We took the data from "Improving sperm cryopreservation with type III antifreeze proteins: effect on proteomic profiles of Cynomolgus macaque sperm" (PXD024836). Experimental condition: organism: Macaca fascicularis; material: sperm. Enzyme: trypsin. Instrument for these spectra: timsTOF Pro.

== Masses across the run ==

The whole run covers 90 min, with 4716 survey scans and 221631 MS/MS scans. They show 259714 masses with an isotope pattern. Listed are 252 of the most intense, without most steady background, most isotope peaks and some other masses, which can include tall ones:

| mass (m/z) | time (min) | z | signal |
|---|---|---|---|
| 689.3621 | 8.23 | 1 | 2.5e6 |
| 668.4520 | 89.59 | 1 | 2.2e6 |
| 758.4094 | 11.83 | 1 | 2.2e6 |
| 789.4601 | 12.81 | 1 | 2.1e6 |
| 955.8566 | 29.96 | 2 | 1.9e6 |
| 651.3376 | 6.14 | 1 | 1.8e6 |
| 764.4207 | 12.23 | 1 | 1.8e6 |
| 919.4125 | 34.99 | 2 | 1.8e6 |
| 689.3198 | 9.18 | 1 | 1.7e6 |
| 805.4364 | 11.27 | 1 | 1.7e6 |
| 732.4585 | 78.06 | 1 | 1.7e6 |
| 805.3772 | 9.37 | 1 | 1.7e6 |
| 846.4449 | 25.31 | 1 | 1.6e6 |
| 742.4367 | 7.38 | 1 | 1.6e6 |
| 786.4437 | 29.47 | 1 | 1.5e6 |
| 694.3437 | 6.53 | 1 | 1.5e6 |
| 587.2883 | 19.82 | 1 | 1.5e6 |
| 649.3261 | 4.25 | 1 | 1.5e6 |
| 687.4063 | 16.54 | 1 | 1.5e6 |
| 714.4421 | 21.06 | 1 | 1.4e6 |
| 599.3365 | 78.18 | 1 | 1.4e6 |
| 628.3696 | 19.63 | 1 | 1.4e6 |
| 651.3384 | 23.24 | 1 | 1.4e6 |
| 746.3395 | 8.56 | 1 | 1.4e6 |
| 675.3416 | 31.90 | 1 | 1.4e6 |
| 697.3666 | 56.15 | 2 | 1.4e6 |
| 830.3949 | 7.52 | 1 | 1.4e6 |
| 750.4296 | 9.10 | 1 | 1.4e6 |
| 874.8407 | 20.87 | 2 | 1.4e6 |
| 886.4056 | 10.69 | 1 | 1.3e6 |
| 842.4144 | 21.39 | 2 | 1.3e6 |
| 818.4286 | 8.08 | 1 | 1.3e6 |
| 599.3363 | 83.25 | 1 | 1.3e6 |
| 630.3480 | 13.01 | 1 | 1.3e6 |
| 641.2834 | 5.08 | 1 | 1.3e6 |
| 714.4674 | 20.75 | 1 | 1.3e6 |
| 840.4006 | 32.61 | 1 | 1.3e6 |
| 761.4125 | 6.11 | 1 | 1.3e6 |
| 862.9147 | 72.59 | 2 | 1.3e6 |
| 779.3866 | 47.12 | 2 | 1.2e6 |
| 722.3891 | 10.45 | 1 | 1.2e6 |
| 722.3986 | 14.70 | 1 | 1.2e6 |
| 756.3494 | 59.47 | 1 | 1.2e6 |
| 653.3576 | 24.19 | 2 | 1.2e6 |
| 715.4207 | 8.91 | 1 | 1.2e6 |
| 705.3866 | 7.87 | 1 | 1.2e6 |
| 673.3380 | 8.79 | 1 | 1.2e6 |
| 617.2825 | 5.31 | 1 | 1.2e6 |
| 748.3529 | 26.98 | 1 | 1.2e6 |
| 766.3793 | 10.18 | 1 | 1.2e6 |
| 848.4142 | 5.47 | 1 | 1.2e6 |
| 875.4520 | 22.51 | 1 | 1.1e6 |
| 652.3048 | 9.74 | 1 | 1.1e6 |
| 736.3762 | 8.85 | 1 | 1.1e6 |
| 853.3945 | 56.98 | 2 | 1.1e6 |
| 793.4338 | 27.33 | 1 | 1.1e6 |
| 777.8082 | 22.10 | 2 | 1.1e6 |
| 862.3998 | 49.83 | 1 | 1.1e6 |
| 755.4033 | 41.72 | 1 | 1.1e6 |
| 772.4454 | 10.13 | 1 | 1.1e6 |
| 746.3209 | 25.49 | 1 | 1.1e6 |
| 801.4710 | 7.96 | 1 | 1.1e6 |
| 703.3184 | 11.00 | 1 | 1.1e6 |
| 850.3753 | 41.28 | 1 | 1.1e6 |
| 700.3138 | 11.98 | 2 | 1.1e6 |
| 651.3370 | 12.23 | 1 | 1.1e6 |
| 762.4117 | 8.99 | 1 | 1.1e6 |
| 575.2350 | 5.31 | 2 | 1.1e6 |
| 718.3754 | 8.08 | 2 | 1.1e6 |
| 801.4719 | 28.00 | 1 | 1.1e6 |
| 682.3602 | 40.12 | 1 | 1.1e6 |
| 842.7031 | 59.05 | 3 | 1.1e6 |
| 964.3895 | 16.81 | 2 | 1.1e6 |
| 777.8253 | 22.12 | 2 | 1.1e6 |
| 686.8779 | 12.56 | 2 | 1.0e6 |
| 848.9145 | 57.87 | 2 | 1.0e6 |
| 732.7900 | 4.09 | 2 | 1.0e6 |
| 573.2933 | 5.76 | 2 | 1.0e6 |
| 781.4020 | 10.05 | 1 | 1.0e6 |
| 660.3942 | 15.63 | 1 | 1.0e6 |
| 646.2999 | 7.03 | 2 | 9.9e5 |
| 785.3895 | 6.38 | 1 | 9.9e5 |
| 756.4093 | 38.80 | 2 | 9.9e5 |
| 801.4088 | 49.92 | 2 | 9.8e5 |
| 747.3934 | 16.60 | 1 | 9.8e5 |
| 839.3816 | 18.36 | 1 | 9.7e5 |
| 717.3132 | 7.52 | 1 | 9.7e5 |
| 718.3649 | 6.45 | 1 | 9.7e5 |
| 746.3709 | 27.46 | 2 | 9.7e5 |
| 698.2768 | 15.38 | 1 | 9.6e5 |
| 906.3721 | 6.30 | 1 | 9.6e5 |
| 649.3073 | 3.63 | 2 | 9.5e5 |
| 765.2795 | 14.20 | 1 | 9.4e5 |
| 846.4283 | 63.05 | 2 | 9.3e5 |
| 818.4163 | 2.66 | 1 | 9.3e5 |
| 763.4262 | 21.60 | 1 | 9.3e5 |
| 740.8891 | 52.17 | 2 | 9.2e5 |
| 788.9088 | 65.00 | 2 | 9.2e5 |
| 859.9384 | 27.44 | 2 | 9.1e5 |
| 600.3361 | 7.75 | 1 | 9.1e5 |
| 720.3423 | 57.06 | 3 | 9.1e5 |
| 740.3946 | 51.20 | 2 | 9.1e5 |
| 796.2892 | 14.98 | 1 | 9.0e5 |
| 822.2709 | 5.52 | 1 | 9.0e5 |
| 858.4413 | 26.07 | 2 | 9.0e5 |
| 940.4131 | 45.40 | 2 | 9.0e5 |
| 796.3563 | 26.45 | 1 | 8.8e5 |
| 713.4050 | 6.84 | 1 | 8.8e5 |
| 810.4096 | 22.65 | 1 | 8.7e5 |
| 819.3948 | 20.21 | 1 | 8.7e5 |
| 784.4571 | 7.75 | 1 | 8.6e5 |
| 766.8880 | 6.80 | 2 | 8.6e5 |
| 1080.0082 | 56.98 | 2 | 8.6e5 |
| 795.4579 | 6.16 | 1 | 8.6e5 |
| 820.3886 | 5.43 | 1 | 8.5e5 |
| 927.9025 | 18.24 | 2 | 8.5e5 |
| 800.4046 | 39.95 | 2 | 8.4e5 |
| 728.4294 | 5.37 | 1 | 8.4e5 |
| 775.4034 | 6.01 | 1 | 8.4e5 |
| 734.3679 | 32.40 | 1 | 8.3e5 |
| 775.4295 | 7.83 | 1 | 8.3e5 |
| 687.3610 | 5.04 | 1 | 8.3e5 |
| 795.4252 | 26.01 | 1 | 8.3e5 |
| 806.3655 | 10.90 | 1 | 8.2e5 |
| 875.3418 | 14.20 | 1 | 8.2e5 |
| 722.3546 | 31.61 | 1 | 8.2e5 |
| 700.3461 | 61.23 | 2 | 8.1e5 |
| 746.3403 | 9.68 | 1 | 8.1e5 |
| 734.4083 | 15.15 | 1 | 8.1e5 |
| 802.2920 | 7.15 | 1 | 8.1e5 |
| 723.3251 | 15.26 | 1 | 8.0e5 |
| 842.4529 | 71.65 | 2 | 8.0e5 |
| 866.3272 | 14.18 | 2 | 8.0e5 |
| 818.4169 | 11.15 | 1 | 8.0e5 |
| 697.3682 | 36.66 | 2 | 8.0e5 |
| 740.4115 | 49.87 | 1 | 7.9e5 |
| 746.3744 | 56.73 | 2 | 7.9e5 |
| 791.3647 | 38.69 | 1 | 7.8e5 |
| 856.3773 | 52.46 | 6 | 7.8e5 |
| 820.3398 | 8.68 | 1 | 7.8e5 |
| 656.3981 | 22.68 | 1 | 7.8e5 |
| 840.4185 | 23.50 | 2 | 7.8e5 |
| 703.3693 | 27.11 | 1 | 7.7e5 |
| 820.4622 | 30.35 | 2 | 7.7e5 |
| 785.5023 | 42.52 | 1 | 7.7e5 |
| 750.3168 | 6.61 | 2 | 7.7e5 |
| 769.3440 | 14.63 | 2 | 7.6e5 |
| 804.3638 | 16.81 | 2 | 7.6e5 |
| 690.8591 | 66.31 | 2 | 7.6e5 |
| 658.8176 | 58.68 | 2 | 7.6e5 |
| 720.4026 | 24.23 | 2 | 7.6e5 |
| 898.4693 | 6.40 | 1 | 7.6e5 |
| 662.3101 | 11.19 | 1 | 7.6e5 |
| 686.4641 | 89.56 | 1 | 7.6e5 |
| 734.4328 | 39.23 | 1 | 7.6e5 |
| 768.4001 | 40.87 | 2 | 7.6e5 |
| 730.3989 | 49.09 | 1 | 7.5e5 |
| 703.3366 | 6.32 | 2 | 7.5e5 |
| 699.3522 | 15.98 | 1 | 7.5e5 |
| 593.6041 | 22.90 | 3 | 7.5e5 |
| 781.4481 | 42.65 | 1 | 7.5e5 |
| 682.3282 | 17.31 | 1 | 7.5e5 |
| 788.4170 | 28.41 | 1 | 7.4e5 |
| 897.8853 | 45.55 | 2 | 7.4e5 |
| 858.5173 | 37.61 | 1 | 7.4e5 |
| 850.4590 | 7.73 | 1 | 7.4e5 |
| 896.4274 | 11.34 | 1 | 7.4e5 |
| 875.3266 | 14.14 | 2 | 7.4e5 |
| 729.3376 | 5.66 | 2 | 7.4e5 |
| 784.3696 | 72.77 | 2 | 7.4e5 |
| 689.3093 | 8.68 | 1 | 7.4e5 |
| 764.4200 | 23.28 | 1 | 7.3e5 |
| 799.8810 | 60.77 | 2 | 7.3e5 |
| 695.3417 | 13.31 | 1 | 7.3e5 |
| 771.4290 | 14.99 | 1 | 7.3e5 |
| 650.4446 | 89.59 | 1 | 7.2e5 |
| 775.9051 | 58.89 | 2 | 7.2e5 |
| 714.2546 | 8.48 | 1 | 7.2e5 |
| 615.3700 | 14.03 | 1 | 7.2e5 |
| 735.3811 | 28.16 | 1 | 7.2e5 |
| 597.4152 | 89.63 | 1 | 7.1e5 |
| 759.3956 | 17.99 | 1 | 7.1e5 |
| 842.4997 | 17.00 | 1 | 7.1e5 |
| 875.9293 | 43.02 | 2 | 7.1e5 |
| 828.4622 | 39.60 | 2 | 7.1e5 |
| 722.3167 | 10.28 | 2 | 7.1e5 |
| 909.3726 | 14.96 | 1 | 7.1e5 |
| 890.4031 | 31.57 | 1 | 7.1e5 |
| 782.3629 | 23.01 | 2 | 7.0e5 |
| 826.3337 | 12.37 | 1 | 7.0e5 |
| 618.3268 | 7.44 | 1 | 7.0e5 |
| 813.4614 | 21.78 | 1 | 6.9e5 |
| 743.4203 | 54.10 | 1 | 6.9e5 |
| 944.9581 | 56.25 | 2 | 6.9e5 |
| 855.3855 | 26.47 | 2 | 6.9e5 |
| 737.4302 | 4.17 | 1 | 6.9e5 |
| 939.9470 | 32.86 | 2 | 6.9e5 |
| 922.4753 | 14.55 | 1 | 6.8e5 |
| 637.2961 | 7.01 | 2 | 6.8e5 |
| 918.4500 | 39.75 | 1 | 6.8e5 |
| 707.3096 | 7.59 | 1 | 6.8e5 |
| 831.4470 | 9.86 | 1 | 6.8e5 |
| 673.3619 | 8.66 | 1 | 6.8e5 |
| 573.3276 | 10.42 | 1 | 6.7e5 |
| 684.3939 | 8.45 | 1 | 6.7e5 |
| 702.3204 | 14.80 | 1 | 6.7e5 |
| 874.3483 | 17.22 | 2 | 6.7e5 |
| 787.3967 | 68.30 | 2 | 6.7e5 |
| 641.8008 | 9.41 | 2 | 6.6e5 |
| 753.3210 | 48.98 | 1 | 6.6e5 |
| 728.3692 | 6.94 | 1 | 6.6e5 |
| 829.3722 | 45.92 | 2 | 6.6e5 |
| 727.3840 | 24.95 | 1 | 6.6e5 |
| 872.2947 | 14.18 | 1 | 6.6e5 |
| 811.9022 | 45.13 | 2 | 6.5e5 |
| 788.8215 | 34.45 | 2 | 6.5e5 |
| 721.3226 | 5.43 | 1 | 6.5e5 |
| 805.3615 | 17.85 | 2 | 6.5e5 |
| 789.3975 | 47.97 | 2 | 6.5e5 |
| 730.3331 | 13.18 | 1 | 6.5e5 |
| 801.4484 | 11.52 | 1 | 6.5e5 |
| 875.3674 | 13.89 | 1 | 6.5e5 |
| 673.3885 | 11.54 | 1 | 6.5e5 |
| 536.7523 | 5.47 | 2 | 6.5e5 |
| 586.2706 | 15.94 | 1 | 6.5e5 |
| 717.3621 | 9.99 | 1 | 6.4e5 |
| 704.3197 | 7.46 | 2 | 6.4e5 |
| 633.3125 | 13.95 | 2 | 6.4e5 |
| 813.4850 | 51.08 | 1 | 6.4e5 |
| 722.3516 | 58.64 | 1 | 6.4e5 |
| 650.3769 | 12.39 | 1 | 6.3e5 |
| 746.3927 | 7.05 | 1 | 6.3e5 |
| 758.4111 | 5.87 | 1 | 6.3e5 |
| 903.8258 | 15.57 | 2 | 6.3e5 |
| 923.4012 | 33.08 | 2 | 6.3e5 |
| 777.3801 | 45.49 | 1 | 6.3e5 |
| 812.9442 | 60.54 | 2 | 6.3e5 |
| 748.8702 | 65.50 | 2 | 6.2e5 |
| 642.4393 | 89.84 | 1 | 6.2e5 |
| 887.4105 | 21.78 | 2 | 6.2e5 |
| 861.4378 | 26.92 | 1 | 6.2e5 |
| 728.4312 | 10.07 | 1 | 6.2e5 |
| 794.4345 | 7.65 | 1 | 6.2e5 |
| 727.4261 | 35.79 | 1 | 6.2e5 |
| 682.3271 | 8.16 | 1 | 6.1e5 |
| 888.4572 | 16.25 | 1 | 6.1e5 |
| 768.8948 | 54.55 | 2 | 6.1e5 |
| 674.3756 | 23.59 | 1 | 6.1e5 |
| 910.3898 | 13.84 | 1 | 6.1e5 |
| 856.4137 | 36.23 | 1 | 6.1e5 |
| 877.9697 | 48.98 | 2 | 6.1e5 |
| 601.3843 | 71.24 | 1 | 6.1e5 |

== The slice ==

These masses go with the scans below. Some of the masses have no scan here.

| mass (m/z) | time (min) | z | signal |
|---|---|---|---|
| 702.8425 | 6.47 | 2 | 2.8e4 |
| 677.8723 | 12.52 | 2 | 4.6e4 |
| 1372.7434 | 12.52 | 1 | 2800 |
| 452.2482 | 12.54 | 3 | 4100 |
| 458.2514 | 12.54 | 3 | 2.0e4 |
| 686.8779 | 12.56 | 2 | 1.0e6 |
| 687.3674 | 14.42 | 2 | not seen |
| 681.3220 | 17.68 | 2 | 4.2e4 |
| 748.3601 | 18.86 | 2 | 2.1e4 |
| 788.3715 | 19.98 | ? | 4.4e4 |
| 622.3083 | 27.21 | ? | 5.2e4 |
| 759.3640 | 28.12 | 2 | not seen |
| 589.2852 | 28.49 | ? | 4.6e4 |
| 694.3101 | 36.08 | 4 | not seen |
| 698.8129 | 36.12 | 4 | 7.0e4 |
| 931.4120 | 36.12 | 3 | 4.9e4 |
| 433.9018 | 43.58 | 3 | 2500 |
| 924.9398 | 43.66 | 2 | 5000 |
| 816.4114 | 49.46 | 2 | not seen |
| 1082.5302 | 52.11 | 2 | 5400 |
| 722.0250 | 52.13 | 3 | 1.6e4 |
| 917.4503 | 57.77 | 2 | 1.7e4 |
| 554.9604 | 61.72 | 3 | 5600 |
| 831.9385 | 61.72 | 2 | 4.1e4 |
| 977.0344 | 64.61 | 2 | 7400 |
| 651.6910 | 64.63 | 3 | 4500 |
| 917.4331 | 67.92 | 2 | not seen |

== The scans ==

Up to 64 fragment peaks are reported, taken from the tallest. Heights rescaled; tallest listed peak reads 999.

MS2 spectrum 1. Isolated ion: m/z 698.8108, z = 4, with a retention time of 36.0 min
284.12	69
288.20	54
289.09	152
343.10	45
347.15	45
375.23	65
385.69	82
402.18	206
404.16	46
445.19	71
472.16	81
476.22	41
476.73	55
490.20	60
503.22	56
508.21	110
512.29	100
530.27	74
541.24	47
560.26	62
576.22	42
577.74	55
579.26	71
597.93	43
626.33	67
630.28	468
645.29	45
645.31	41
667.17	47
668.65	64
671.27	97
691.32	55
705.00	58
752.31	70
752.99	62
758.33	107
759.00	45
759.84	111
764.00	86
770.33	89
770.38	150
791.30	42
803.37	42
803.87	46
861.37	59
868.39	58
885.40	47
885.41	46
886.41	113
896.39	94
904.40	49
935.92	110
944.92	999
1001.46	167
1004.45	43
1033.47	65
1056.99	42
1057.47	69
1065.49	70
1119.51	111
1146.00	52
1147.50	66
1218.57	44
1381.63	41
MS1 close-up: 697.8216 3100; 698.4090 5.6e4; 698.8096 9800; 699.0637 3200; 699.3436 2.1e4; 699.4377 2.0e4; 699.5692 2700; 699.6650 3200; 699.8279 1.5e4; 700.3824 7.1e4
Marked peaks:
288.20	y2 +IR
375.23	y3 +S
512.29	y4 +H
626.33	y5 +N
770.38	y7 +GS
385.69	y7²⁺
885.41	y8 +D
1119.51	y10 +SF
560.26	y10²⁺
1218.57	y11 +V
1381.63	y12 +Y
691.32	y12²⁺
759.84	y13²⁺ +H
803.37	y14²⁺ +S
896.39	y16²⁺ +GE
597.93	y16³⁺
944.92	y17²⁺ +P
630.28	y17³⁺
1001.46	y18²⁺ +L
1065.49	y19²⁺ +Q
764.00	y20³⁺ +C[Carbamidomethyl]
404.16	b5
503.22	b6 +V
791.30	b8 +C[Carbamidomethyl]Q
904.40	b9 +L
868.39	y8-NH3
935.92	y17-H2O²⁺
1056.99	y19-NH3²⁺
284.12	int PGE
289.09	int C[Carbamidomethyl]Q
402.18	int C[Carbamidomethyl]QL
508.21	int PGESH
671.27	int PGESHY
803.87	y14²⁺ M+1
Rank 1: ASGMGVC[Carbamidomethyl]QLPGESHYVSFDGSNHSIR (prob. 99%)

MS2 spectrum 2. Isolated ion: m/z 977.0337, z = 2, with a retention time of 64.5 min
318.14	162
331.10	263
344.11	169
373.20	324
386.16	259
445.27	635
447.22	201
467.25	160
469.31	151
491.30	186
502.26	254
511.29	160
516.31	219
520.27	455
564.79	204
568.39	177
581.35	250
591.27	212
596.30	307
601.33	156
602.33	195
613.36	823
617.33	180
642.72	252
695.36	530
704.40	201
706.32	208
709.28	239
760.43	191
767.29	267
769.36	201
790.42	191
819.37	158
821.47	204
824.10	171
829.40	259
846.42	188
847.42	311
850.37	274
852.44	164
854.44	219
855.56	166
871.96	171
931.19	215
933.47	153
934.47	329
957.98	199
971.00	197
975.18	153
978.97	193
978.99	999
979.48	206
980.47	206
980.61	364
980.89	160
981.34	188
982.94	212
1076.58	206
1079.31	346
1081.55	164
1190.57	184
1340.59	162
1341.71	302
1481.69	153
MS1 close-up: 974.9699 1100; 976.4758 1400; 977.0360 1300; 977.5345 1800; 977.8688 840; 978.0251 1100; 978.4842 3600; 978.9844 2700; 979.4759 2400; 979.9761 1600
Marked peaks:
445.27	y4
516.31	y5 +A
613.36	y6 +P
760.43	y7 +F
871.96	y16²⁺
695.36	b7
790.42	b15²⁺
854.44	b16²⁺ +Q
Rank 1: PIAAQVDKEQLFPAAQVK (prob. 70%)

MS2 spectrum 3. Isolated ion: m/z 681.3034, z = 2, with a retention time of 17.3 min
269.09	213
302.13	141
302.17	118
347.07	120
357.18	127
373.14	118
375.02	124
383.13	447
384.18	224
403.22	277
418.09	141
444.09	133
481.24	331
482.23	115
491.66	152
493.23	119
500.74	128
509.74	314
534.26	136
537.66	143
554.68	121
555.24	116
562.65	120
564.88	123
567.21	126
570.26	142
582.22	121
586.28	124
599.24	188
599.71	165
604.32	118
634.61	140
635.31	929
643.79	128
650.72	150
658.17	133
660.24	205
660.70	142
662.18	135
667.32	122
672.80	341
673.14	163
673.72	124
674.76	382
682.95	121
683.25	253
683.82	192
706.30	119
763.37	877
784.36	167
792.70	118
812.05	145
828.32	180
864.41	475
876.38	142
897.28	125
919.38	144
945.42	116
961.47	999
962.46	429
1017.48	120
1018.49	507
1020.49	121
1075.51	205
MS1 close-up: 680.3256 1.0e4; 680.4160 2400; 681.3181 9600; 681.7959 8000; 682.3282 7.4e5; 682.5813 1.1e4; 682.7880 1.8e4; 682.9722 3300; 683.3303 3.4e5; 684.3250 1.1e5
Marked peaks:
403.22	y3 +LDR
534.26	y4 +M
635.31	y5 +T
763.37	y6 +Q
864.41	y7 +T
961.47	y8 +P
481.24	y8²⁺
1018.49	y9 +G
509.74	y9²⁺
1075.51	y10 +G
599.24	b8
500.74	y9-H2O²⁺
586.28	y12-H2O²⁺
643.79	y13-H2O²⁺
269.09	b4-H2O
383.13	b6-H2O
672.80	precursor-NH3²⁺
384.18	int GPTQ
Rank 1: GDGGGGPTQTMLDR (prob. 99%)

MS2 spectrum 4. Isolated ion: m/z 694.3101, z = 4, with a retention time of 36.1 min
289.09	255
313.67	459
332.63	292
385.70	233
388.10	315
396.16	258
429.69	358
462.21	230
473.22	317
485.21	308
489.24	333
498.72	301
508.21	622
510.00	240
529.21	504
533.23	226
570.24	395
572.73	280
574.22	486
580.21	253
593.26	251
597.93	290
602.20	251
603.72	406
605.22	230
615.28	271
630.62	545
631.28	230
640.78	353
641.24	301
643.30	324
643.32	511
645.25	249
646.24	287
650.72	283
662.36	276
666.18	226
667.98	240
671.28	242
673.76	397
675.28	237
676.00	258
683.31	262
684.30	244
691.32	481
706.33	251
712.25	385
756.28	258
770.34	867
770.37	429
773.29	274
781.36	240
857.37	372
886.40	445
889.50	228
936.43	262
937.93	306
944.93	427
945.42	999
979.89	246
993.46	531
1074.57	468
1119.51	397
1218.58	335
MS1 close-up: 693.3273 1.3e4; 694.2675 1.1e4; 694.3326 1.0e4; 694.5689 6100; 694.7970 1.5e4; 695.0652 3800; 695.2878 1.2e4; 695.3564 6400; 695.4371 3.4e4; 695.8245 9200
Marked peaks:
313.67	y5²⁺
385.70	y7²⁺ +GS
1119.51	y10 +SFD
1218.58	y11 +V
691.32	y12²⁺ +Y
597.93	y16³⁺
944.93	y17²⁺ +P
667.98	y18³⁺ +L
485.21	b6
645.25	b7 +C[Carbamidomethyl]
773.29	b8 +Q
886.40	b9 +L
945.42	b18²⁺
756.28	b8-NH3
770.34	b15-NH3²⁺
936.43	b18-H2O²⁺
396.16	int GSNH
Rank 1: AS[Dehydrated]GMGVC[Carbamidomethyl]QLPGESHYVSFDGSNHSIR (prob. 35%)

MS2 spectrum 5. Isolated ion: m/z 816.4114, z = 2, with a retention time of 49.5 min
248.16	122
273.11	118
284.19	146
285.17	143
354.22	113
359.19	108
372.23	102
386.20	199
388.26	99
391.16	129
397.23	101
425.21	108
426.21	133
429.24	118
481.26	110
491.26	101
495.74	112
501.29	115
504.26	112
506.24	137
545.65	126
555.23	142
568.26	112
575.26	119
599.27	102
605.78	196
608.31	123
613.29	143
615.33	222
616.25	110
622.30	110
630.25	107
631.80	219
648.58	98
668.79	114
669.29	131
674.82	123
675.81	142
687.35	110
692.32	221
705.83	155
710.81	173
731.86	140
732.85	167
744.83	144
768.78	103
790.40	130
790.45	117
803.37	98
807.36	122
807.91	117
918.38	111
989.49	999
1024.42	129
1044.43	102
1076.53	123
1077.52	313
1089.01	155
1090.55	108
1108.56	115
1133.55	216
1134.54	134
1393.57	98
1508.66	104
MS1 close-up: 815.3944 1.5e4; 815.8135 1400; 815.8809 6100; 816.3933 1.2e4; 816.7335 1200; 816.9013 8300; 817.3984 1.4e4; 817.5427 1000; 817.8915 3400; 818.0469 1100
Marked peaks:
248.16	y2 +TK
506.24	y4 +EE
692.32	y5 +W
989.49	y8 +PLS
1076.53	y9 +S
1133.55	y10 +G
674.82	y12²⁺ +SQ
284.19	b3 +GLL
359.19	y3-H2O
622.30	y11-H2O²⁺
481.26	b5-H2O
1108.56	b11-H2O
807.91	precursor-NH3²⁺
613.29	int PLSWE
Rank 1: GLLSQGSPLSWEETK (prob. 99%)

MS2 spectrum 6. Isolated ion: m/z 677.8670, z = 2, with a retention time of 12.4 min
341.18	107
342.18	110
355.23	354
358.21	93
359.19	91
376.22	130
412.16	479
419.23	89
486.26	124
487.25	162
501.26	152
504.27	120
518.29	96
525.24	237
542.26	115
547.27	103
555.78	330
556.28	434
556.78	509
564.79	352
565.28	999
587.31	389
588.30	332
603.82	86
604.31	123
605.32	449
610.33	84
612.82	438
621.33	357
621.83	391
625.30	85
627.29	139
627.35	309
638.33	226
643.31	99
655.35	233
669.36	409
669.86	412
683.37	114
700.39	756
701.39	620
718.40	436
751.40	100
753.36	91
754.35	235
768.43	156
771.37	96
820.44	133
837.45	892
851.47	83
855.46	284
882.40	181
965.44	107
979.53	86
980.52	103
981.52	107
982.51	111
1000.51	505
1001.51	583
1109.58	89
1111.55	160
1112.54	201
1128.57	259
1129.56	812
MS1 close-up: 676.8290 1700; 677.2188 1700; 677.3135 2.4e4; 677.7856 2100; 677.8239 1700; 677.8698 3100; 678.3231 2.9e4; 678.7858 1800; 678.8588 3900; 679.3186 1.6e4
Marked peaks:
376.22	y3 +QTK
504.27	y4 +Q
587.31	y5 +T[Dehydrated]
700.39	y6 +L
837.45	y7 +H
419.23	y7²⁺
1000.51	y8 +Y
1128.57	y9 +Q
564.79	y9²⁺
621.33	y10²⁺ +I
355.23	b3 +LIQ
518.29	b4 +Y
655.35	b5 +H
768.43	b6 +L
851.47	b7 +T[Dehydrated]
979.53	b8 +Q
358.21	y3-H2O
359.19	y3-NH3
486.26	y4-H2O
487.25	y4-NH3
683.37	y6-NH3
982.51	y8-H2O
1111.55	y9-NH3
555.78	y9-H2O²⁺
556.28	y9-NH3²⁺
612.82	y10-NH3²⁺
638.33	b5-NH3
751.40	b6-NH3
627.35	a5
669.36	precursor-NH3²⁺
542.26	int IQYH
556.78	y9-NH3²⁺ M+1
669.86	precursor-NH3²⁺ M+1
Rank 1: LIQYHLT[Dehydrated]QQTK (prob. 90%)

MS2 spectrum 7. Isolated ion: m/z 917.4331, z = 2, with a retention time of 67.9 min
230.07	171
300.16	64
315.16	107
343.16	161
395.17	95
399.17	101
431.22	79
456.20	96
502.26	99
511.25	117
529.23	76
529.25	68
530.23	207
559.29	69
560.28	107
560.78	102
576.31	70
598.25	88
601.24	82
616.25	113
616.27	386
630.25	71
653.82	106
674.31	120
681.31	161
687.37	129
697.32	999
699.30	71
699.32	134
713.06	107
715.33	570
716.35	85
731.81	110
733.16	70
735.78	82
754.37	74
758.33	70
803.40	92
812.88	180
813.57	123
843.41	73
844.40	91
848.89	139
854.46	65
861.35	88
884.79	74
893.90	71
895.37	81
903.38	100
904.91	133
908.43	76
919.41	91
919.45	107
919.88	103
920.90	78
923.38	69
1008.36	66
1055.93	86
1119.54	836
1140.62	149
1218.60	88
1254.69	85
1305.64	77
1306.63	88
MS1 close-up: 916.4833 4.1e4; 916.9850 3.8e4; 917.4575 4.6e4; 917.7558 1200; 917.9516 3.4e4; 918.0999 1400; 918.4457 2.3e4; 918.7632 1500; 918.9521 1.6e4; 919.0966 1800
Marked peaks:
576.31	y5
1119.54	y10
560.28	y10²⁺
1218.60	y11 +V
1305.64	y12 +S
230.07	b2 +N[Deamidated]N
343.16	b3 +I
529.23	b4 +W
616.27	b5 +S
715.33	b6 +V
559.29	y5-NH3
697.32	b6-H2O
315.16	a3
908.43	precursor-H2O²⁺
Rank 1: N[Deamidated]NIWSVPMSEVSQVSR (prob. 40%) or NN[Deamidated]IWSVPMSEVSQVSR (prob. 20%)

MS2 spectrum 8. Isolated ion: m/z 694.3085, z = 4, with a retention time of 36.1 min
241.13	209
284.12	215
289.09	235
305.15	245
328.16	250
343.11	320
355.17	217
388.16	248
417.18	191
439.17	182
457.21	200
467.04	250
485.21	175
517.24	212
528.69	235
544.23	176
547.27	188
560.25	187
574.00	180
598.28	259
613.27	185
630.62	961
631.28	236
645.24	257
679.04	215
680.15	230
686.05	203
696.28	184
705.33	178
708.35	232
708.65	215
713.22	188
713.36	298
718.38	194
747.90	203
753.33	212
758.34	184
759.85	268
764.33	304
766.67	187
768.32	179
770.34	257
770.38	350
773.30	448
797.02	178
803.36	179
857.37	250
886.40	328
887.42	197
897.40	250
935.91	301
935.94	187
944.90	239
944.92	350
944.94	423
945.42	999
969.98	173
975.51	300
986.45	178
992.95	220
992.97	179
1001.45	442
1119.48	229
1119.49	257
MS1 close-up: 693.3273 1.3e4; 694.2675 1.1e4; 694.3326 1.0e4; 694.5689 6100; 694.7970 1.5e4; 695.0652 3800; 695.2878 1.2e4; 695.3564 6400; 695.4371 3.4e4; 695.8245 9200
Marked peaks:
713.36	y6
770.38	y7 +G
1119.49	y10 +SFD
560.25	y10²⁺
759.85	y13²⁺ +HYV
803.36	y14²⁺ +S
944.94	y17²⁺ +PGE
1001.45	y18²⁺ +L
797.02	y21³⁺ +VC[Carbamidomethyl]Q
485.21	b6
645.24	b7 +C[Carbamidomethyl]
773.30	b8 +Q
886.40	b9 +L
945.42	b18²⁺
305.15	y5-NH3²⁺
935.91	y17-H2O²⁺
992.97	y18-NH3²⁺
388.16	int VC[Carbamidomethyl]Q
Rank 1: AS[Dehydrated]GMGVC[Carbamidomethyl]QLPGESHYVSFDGSNHSIR (prob. 30%)

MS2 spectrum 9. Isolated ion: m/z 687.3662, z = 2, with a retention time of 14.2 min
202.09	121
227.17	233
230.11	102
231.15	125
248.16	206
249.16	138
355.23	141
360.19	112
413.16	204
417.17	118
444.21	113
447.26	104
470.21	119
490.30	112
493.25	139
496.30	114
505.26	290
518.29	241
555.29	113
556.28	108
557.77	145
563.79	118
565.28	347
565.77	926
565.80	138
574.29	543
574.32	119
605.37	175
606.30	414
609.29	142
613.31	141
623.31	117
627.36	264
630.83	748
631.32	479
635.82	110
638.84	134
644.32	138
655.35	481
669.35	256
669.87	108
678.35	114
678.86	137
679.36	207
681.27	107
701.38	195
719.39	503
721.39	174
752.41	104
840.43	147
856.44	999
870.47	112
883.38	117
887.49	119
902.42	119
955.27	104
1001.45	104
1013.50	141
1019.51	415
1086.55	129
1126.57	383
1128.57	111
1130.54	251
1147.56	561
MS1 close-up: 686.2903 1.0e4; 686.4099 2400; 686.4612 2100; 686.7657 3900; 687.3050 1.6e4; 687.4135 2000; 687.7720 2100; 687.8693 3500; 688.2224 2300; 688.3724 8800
Against scan 6, this peptide measures about 19.00 Da heavier. Recurring here: that scan's b3, b4 and b5. Shifted by that mass: scan 6's y5 to 606.30, y6 to 719.39, y7 to 856.44, y8 to 1019.51, y9 to 1147.56.
Marked peaks:
248.16	y2 +TK
505.26	y4 +QQ[Deamidated]
606.30	y5 +T
719.39	y6 +L
360.19	y6²⁺
856.44	y7 +H
1019.51	y8 +Y
1147.56	y9 +Q
574.29	y9²⁺
630.83	y10²⁺ +I
227.17	b2 +LI
355.23	b3 +Q
518.29	b4 +Y
655.35	b5 +H
1126.57	b9
563.79	b9²⁺
701.38	y6-H2O
1130.54	y9-NH3
565.28	y9-H2O²⁺
565.77	y9-NH3²⁺
490.30	a4
678.86	precursor-NH3²⁺
230.11	int TQ
679.36	precursor-NH3²⁺ M+1
Rank 1: LIQYHLTQQ[Deamidated]TK (prob. 70%) or LIQYHLTQ[Deamidated]QTK (prob. 25%)

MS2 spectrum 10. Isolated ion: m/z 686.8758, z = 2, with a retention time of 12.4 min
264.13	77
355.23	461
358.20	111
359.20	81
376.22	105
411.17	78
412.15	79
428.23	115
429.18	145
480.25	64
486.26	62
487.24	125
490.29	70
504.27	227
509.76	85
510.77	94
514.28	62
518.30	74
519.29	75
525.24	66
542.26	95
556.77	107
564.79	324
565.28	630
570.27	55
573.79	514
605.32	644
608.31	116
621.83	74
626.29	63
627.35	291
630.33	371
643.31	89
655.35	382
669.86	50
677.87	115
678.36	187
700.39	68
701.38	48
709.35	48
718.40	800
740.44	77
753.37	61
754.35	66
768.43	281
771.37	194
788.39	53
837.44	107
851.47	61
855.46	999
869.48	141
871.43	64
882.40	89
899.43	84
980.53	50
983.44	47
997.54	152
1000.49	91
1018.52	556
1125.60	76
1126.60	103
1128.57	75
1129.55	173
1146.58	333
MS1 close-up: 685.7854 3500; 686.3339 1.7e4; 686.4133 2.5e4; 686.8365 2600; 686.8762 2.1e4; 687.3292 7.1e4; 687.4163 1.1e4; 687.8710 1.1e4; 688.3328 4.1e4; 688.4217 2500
Compared with scan 6, this peptide measures about 18.02 Da heavier. The peaks in common include that scan's b3, b4, b5, b6, y3 and y4. Shifted by that mass: that scan's b7 to 869.48, b8 to 997.54, y5 to 605.32, y6 to 718.40, y7 to 855.46.
Marked peaks:
376.22	y3 +QTK
504.27	y4 +Q
605.32	y5 +T
718.40	y6 +L
855.46	y7 +H
428.23	y7²⁺
1018.52	y8 +Y
509.76	y8²⁺
1146.58	y9 +Q
573.79	y9²⁺
630.33	y10²⁺ +I
355.23	b3 +LIQ
518.30	b4 +Y
655.35	b5 +H
768.43	b6 +L
869.48	b7 +T
997.54	b8 +Q
1125.60	b9 +Q
358.20	y3-H2O
486.26	y4-H2O
487.24	y4-NH3
700.39	y6-H2O
701.38	y6-NH3
837.44	y7-H2O
1128.57	y9-H2O
1129.55	y9-NH3
564.79	y9-H2O²⁺
565.28	y9-NH3²⁺
621.83	y10-NH3²⁺
851.47	b7-H2O
627.35	a5
740.44	a6
677.87	precursor-H2O²⁺
678.36	precursor-NH3²⁺
429.18	int QYH
480.25	int HLTQ
542.26	int IQYH
1126.60	b9 M+1
Rank 1: LIQYHLTQQTK (prob. 99%)

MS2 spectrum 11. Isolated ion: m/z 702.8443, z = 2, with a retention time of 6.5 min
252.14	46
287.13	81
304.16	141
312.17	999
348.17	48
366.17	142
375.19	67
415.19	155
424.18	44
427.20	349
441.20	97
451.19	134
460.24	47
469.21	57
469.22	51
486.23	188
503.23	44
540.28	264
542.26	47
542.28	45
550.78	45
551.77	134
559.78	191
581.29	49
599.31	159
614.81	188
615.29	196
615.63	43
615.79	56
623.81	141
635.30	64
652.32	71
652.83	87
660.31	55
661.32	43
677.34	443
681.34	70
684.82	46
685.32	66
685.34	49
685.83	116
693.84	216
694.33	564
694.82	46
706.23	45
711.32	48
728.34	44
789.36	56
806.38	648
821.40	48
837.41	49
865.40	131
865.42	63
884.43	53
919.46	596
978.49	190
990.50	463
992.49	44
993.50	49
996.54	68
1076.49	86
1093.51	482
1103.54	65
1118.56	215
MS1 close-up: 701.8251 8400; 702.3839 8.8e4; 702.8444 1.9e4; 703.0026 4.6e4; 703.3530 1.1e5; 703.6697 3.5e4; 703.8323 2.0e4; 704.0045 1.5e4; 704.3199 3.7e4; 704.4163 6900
Marked peaks:
312.17	y2 +HR
427.20	y3 +D
540.28	y4 +L
677.34	y5 +H
806.38	y6 +E
919.46	y7 +L
460.24	y7²⁺
990.50	y8 +A
1118.56	y9 +Q
559.78	y9²⁺
623.81	y10²⁺ +Q
652.32	y11²⁺ +G
287.13	b3 +TGQ
415.19	b4 +Q
486.23	b5 +A
599.31	b6 +L
728.34	b7 +E
865.40	b8 +H
978.49	b9 +L
1093.51	b10 +D
615.79	b11²⁺ +H
660.31	y5-NH3
789.36	y6-NH3
550.78	y9-H2O²⁺
614.81	y10-H2O²⁺
615.29	y10-NH3²⁺
581.29	b6-H2O
711.32	b7-NH3
1076.49	b10-NH3
837.41	a8
693.84	precursor-H2O²⁺
694.33	precursor-NH3²⁺
366.17	int HLD
503.23	int HLDH
652.83	y11²⁺ M+1
Rank 1: TGQQALEHLDHR (prob. 99%)

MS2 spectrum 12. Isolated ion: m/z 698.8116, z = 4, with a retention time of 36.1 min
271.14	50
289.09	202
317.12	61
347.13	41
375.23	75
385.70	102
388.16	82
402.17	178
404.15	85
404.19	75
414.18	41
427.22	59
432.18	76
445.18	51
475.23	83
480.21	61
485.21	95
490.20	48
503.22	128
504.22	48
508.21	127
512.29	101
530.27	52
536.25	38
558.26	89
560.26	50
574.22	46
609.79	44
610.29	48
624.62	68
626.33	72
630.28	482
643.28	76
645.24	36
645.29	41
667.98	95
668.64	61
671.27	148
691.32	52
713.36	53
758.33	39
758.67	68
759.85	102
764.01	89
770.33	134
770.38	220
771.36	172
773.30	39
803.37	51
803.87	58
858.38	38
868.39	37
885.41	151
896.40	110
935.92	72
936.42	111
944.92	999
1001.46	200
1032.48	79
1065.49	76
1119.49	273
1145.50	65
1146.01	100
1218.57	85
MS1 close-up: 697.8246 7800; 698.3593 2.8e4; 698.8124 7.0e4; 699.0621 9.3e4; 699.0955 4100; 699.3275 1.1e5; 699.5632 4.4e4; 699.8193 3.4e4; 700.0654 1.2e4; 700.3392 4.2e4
Same precursor as scan 1 and at about the same time. Shared peaks include that scan's y13²⁺, y14²⁺, y16²⁺, y17²⁺, y17³⁺, y18²⁺, y19²⁺ and y20³⁺.
Marked peaks:
375.23	y3 +SIR
512.29	y4 +H
626.33	y5 +N
713.36	y6 +S
770.38	y7 +G
385.70	y7²⁺
885.41	y8 +D
1032.48	y9 +F
1119.49	y10 +S
560.26	y10²⁺
1218.57	y11 +V
609.79	y11²⁺
691.32	y12²⁺ +Y
759.85	y13²⁺ +H
803.37	y14²⁺ +S
896.40	y16²⁺ +GE
944.92	y17²⁺ +P
630.28	y17³⁺
1001.46	y18²⁺ +L
667.98	y18³⁺
1065.49	y19²⁺ +Q
1145.50	y20²⁺ +C[Carbamidomethyl]
764.01	y20³⁺
347.13	b4
404.15	b5 +G
503.22	b6 +V
868.39	y8-NH3
935.92	y17-H2O²⁺
936.42	y17-NH3²⁺
485.21	b6-H2O
645.24	b7-H2O
773.30	b8-H2O
475.23	a6
289.09	int C[Carbamidomethyl]Q
317.12	int GVC[Carbamidomethyl]
388.16	int VC[Carbamidomethyl]Q
402.17	int C[Carbamidomethyl]QL
445.18	int GVC[Carbamidomethyl]Q
508.21	int PGESH
671.27	int PGESHY
610.29	y11²⁺ M+1
803.87	y14²⁺ M+1
1146.01	y20²⁺ M+1
Rank 1: ASGMGVC[Carbamidomethyl]QLPGESHYVSFDGSNHSIR (prob. 99%)

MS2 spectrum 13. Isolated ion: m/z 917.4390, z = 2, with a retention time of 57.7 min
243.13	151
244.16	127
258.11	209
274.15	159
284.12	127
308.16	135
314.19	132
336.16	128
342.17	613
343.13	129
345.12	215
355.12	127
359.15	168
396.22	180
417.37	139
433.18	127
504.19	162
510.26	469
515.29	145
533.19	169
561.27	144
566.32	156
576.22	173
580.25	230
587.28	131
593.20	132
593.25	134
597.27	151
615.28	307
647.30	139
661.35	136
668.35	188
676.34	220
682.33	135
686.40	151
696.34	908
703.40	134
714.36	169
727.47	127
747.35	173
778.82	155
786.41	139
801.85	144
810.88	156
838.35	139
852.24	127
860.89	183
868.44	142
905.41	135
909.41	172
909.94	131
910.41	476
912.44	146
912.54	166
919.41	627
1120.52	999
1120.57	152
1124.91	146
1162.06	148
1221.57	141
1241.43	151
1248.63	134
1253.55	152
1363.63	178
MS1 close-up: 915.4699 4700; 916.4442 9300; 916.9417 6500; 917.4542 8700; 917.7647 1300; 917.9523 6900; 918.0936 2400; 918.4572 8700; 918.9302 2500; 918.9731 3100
Marked peaks: none
Rank 1: no confident match

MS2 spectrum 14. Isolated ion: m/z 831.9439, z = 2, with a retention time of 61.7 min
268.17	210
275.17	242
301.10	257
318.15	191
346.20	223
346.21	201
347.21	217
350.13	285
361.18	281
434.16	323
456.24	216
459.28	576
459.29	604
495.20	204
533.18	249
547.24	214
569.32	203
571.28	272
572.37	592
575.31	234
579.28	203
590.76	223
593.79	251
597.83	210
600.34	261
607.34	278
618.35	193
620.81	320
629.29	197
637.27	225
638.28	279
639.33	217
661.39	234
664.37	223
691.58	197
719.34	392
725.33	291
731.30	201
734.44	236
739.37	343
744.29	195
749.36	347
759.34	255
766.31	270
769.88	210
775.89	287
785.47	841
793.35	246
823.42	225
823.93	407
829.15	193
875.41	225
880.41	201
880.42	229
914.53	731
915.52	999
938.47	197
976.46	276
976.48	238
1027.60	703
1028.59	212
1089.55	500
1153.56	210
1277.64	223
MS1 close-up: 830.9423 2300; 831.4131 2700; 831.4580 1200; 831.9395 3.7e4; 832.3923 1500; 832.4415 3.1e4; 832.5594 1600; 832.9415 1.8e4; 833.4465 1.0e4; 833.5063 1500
Marked peaks:
275.17	y2 +QK
346.21	y3 +A
459.29	y4 +L
572.37	y5 +I
785.47	y7 +NV
914.53	y8 +E
1027.60	y9 +L
749.36	b7
607.34	y11-H2O²⁺
823.42	precursor-NH3²⁺
456.24	int LENV
823.93	precursor-NH3²⁺ M+1
Rank 1: LASC[Carbamidomethyl]GFLENVILAQK (prob. 90%)

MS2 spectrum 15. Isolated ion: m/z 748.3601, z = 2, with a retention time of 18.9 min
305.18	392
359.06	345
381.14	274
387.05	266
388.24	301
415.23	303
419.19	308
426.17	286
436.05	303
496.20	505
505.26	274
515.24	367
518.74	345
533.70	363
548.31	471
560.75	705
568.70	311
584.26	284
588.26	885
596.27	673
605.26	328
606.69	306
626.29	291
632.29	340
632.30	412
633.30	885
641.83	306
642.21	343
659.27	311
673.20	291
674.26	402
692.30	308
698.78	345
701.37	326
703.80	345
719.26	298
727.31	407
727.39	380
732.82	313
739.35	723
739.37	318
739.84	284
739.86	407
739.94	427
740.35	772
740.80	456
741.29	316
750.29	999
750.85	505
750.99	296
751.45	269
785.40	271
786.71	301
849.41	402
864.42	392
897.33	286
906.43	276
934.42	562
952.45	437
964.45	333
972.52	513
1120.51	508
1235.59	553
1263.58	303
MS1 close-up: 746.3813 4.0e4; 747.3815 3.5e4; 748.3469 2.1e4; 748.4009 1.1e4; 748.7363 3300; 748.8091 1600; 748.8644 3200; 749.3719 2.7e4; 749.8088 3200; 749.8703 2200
Marked peaks: none
Rank 1: no peptide assigned

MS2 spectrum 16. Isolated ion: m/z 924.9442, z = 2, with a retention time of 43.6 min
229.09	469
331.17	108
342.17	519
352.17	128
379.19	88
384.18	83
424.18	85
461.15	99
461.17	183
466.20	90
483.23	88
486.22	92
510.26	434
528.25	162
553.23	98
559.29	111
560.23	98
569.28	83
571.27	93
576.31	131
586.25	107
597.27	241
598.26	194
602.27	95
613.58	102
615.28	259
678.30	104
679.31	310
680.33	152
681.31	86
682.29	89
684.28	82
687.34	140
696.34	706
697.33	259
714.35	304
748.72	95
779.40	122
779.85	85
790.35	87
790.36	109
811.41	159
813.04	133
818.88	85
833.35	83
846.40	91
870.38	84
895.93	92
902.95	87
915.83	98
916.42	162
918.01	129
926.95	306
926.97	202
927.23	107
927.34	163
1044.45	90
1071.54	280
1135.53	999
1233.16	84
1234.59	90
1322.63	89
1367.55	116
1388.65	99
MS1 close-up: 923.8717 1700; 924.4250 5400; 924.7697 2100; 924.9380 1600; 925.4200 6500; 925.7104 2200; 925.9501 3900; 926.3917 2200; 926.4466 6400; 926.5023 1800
Marked peaks:
576.31	y5
1135.53	y10
1234.59	y11 +V
229.09	b2 +NN
342.17	b3 +I
528.25	b4 +W
615.28	b5 +S
714.35	b6 +V
811.41	b7 +P
559.29	y5-NH3
597.27	b5-H2O
598.26	b5-NH3
696.34	b6-H2O
697.33	b6-NH3
916.42	precursor-NH3²⁺
461.17	int PM[Oxidation]SE
560.23	int PM[Oxidation]SEV
Rank 1: NNIWSVPM[Oxidation]SEVSQVSR (prob. 90%)

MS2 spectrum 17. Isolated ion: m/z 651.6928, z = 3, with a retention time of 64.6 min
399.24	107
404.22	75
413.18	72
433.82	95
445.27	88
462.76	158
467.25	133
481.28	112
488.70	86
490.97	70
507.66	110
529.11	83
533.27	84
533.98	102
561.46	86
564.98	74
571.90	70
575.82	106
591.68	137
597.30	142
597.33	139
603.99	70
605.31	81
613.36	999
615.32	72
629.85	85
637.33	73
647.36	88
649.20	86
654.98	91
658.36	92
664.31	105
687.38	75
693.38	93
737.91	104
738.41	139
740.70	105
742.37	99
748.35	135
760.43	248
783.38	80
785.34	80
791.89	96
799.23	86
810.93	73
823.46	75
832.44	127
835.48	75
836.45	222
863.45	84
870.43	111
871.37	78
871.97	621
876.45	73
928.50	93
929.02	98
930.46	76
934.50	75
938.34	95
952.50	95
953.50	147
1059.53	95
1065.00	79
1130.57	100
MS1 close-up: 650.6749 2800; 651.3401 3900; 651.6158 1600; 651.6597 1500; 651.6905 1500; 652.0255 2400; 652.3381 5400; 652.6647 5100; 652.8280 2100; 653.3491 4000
Marked peaks:
613.36	y6
760.43	y7 +F
687.38	y12²⁺
836.45	y15²⁺ +AQV
871.97	y16²⁺ +A
928.50	y17²⁺ +I
481.28	b5
823.46	b8 +VDK
952.50	b9 +E
597.33	b11²⁺ +QL
863.45	y16-NH3²⁺
934.50	b9-H2O
467.25	int PAAQV
Rank 1: PIAAQVDKEQLFPAAQVK (prob. 90%)

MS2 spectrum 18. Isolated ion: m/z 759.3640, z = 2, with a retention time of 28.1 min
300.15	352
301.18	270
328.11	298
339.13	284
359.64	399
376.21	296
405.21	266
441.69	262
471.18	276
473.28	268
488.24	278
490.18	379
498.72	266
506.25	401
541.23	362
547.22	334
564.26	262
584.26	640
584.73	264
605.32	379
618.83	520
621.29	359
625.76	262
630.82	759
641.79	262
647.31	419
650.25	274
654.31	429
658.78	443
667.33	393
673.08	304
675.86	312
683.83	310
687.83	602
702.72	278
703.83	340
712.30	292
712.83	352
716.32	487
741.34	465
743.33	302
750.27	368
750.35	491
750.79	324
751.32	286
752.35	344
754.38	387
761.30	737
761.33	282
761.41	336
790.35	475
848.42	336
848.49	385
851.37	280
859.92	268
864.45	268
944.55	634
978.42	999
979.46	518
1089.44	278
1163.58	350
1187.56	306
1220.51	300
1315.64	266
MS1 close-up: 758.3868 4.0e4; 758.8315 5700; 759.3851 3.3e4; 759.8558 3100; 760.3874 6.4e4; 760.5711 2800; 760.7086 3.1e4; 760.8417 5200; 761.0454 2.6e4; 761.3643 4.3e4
Marked peaks:
506.25	y6
605.32	y7 +V
864.45	y10 +STA
979.46	y11 +D
1163.58	y13 +AL
654.31	b6
741.34	b7 +S
488.24	y6-H2O
Rank 1: PQEALDSTAVGGSASK (prob. 70%)

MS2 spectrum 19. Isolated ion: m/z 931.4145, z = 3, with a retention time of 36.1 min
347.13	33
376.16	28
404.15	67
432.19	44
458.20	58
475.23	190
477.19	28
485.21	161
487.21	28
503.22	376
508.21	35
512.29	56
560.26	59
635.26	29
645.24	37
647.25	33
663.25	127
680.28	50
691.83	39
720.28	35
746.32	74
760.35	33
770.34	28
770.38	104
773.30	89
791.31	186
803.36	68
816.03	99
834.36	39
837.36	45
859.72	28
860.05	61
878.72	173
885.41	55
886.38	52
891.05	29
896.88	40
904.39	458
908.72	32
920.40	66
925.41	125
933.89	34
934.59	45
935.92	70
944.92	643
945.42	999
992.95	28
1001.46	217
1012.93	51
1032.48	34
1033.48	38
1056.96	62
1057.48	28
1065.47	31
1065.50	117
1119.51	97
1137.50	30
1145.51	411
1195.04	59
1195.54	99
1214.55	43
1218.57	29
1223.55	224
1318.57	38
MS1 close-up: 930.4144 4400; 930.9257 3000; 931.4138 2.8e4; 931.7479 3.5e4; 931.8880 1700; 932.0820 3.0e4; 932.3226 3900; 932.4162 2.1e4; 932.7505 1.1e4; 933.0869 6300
The same neutral mass as scan 12, at another charge and at about the same time. Recurring here: scan 12's y9, y10, y10²⁺, y11, y14²⁺, y17²⁺, y19²⁺ and y20²⁺.
Marked peaks:
512.29	y4
770.38	y7 +GSN
885.41	y8 +D
1032.48	y9 +F
1119.51	y10 +S
560.26	y10²⁺
1218.57	y11 +V
803.36	y14²⁺ +SHY
944.92	y17²⁺ +PGE
1065.50	y19²⁺ +QL
1145.51	y20²⁺ +C[Carbamidomethyl]
1195.04	y21²⁺ +V
1223.55	y22²⁺ +G
859.72	y23³⁺ +M
878.72	y24³⁺ +G
347.13	b4
404.15	b5 +G
503.22	b6 +V
663.25	b7 +C[Carbamidomethyl]
791.31	b8 +Q
904.39	b9 +L
837.36	b16²⁺
935.92	y17-H2O²⁺
992.95	y18-NH3²⁺
1056.96	y19-NH3²⁺
1214.55	y22-H2O²⁺
485.21	b6-H2O
645.24	b7-H2O
773.30	b8-H2O
886.38	b9-H2O
945.42	b18-H2O²⁺
376.16	a5
475.23	a6
925.41	precursor-H2O³⁺
860.05	y23³⁺ M+1
1033.48	y9 M+1
1195.54	y21²⁺ M+1
Rank 1: ASGMGVC[Carbamidomethyl]QLPGESHYVSFDGSNHSIR (prob. 99%)

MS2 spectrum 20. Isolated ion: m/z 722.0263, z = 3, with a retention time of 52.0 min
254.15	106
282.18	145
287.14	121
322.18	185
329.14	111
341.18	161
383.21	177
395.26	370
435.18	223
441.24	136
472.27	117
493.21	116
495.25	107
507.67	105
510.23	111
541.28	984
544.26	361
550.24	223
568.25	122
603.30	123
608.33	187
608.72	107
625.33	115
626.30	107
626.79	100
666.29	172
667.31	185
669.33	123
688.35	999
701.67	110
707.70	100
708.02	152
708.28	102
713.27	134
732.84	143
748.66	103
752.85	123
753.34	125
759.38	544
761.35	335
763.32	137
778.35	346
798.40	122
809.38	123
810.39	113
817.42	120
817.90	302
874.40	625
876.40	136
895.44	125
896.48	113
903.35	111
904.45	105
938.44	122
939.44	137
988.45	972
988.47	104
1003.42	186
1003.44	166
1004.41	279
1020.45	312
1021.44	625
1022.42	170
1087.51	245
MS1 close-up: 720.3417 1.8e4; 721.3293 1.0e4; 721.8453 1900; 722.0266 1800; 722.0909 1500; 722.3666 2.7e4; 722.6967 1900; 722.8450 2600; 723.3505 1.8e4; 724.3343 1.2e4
Marked peaks:
383.21	y3 +AHR
541.28	y5 +GT
688.35	y6 +F
759.38	y7 +A
874.40	y8 +D
988.45	y9 +N
1087.51	y10 +V
544.26	y10²⁺
732.84	y13²⁺ +DVY
761.35	y14²⁺ +G
817.90	y15²⁺ +L
669.33	y18³⁺ +LSK[Carbamyl]
752.85	y14-NH3²⁺
809.38	y15-NH3²⁺
938.44	y17-NH3²⁺
254.15	b3-H2O
341.18	b4-H2O
798.40	b8-NH3
896.48	b9-H2O
329.14	int VND
435.18	int GDVY
753.34	y14-NH3²⁺ M+1
Rank 1: ASLSK[Carbamyl]LGDVYVNDAFGTAHR (prob. 90%)

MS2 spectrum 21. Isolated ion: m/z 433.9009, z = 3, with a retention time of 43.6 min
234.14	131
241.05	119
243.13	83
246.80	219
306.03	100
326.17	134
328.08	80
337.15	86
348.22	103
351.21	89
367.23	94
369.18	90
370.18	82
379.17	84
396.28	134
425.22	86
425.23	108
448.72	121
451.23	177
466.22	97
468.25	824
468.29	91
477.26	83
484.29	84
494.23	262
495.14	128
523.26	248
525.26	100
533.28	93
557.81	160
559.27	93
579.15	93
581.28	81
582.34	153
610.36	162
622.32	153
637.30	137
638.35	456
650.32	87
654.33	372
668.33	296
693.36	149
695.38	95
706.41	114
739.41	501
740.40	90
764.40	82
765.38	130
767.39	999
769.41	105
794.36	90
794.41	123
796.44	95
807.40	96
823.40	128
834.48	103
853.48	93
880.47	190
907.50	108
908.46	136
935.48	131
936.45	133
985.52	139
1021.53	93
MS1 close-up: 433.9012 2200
Marked peaks:
234.14	y2 +SK
533.28	y5 +GEL
654.33	b5
425.23	b3-NH3
637.30	b5-NH3
935.48	b8-H2O
936.45	b8-NH3
468.25	b8-H2O²⁺
Rank 1: WVRPDLGELSK (prob. 40%)

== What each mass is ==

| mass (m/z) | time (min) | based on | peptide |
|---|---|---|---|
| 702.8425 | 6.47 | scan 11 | TGQQALEHLDHR |
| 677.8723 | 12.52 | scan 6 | LIQYHLT[Dehydrated]QQTK |
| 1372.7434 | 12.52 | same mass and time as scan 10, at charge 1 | LIQYHLTQQTK |
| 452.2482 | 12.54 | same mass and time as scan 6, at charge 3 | LIQYHLT[Dehydrated]QQTK |
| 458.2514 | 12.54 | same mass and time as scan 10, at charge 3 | LIQYHLTQQTK |
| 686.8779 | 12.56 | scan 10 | LIQYHLTQQTK |
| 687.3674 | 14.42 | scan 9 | LIQYHLTQQ[Deamidated]TK (site uncertain) |
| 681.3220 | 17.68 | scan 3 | GDGGGGPTQTMLDR |
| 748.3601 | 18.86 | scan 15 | not assigned |
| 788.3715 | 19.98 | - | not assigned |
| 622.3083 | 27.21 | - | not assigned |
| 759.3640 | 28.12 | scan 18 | PQEALDSTAVGGSASK (uncertain) |
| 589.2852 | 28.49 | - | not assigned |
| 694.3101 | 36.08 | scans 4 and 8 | AS[Dehydrated]GMGVC[Carbamidomethyl]QLPGESHYVSFDGSNHSIR (only a guess) |
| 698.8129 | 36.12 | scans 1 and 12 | ASGMGVC[Carbamidomethyl]QLPGESHYVSFDGSNHSIR |
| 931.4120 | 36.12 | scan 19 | ASGMGVC[Carbamidomethyl]QLPGESHYVSFDGSNHSIR |
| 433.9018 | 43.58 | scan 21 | WVRPDLGELSK (only a guess) |
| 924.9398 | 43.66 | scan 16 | NNIWSVPM[Oxidation]SEVSQVSR |
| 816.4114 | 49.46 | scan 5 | GLLSQGSPLSWEETK |
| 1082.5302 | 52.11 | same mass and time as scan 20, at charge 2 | ASLSK[Carbamyl]LGDVYVNDAFGTAHR |
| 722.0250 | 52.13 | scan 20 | ASLSK[Carbamyl]LGDVYVNDAFGTAHR |
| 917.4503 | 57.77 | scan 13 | not assigned |
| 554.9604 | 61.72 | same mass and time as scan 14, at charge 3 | LASC[Carbamidomethyl]GFLENVILAQK |
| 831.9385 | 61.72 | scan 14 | LASC[Carbamidomethyl]GFLENVILAQK |
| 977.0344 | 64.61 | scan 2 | PIAAQVDKEQLFPAAQVK (uncertain) |
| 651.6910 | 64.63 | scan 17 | PIAAQVDKEQLFPAAQVK |
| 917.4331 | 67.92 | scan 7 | N[Deamidated]NIWSVPMSEVSQVSR (only a guess) |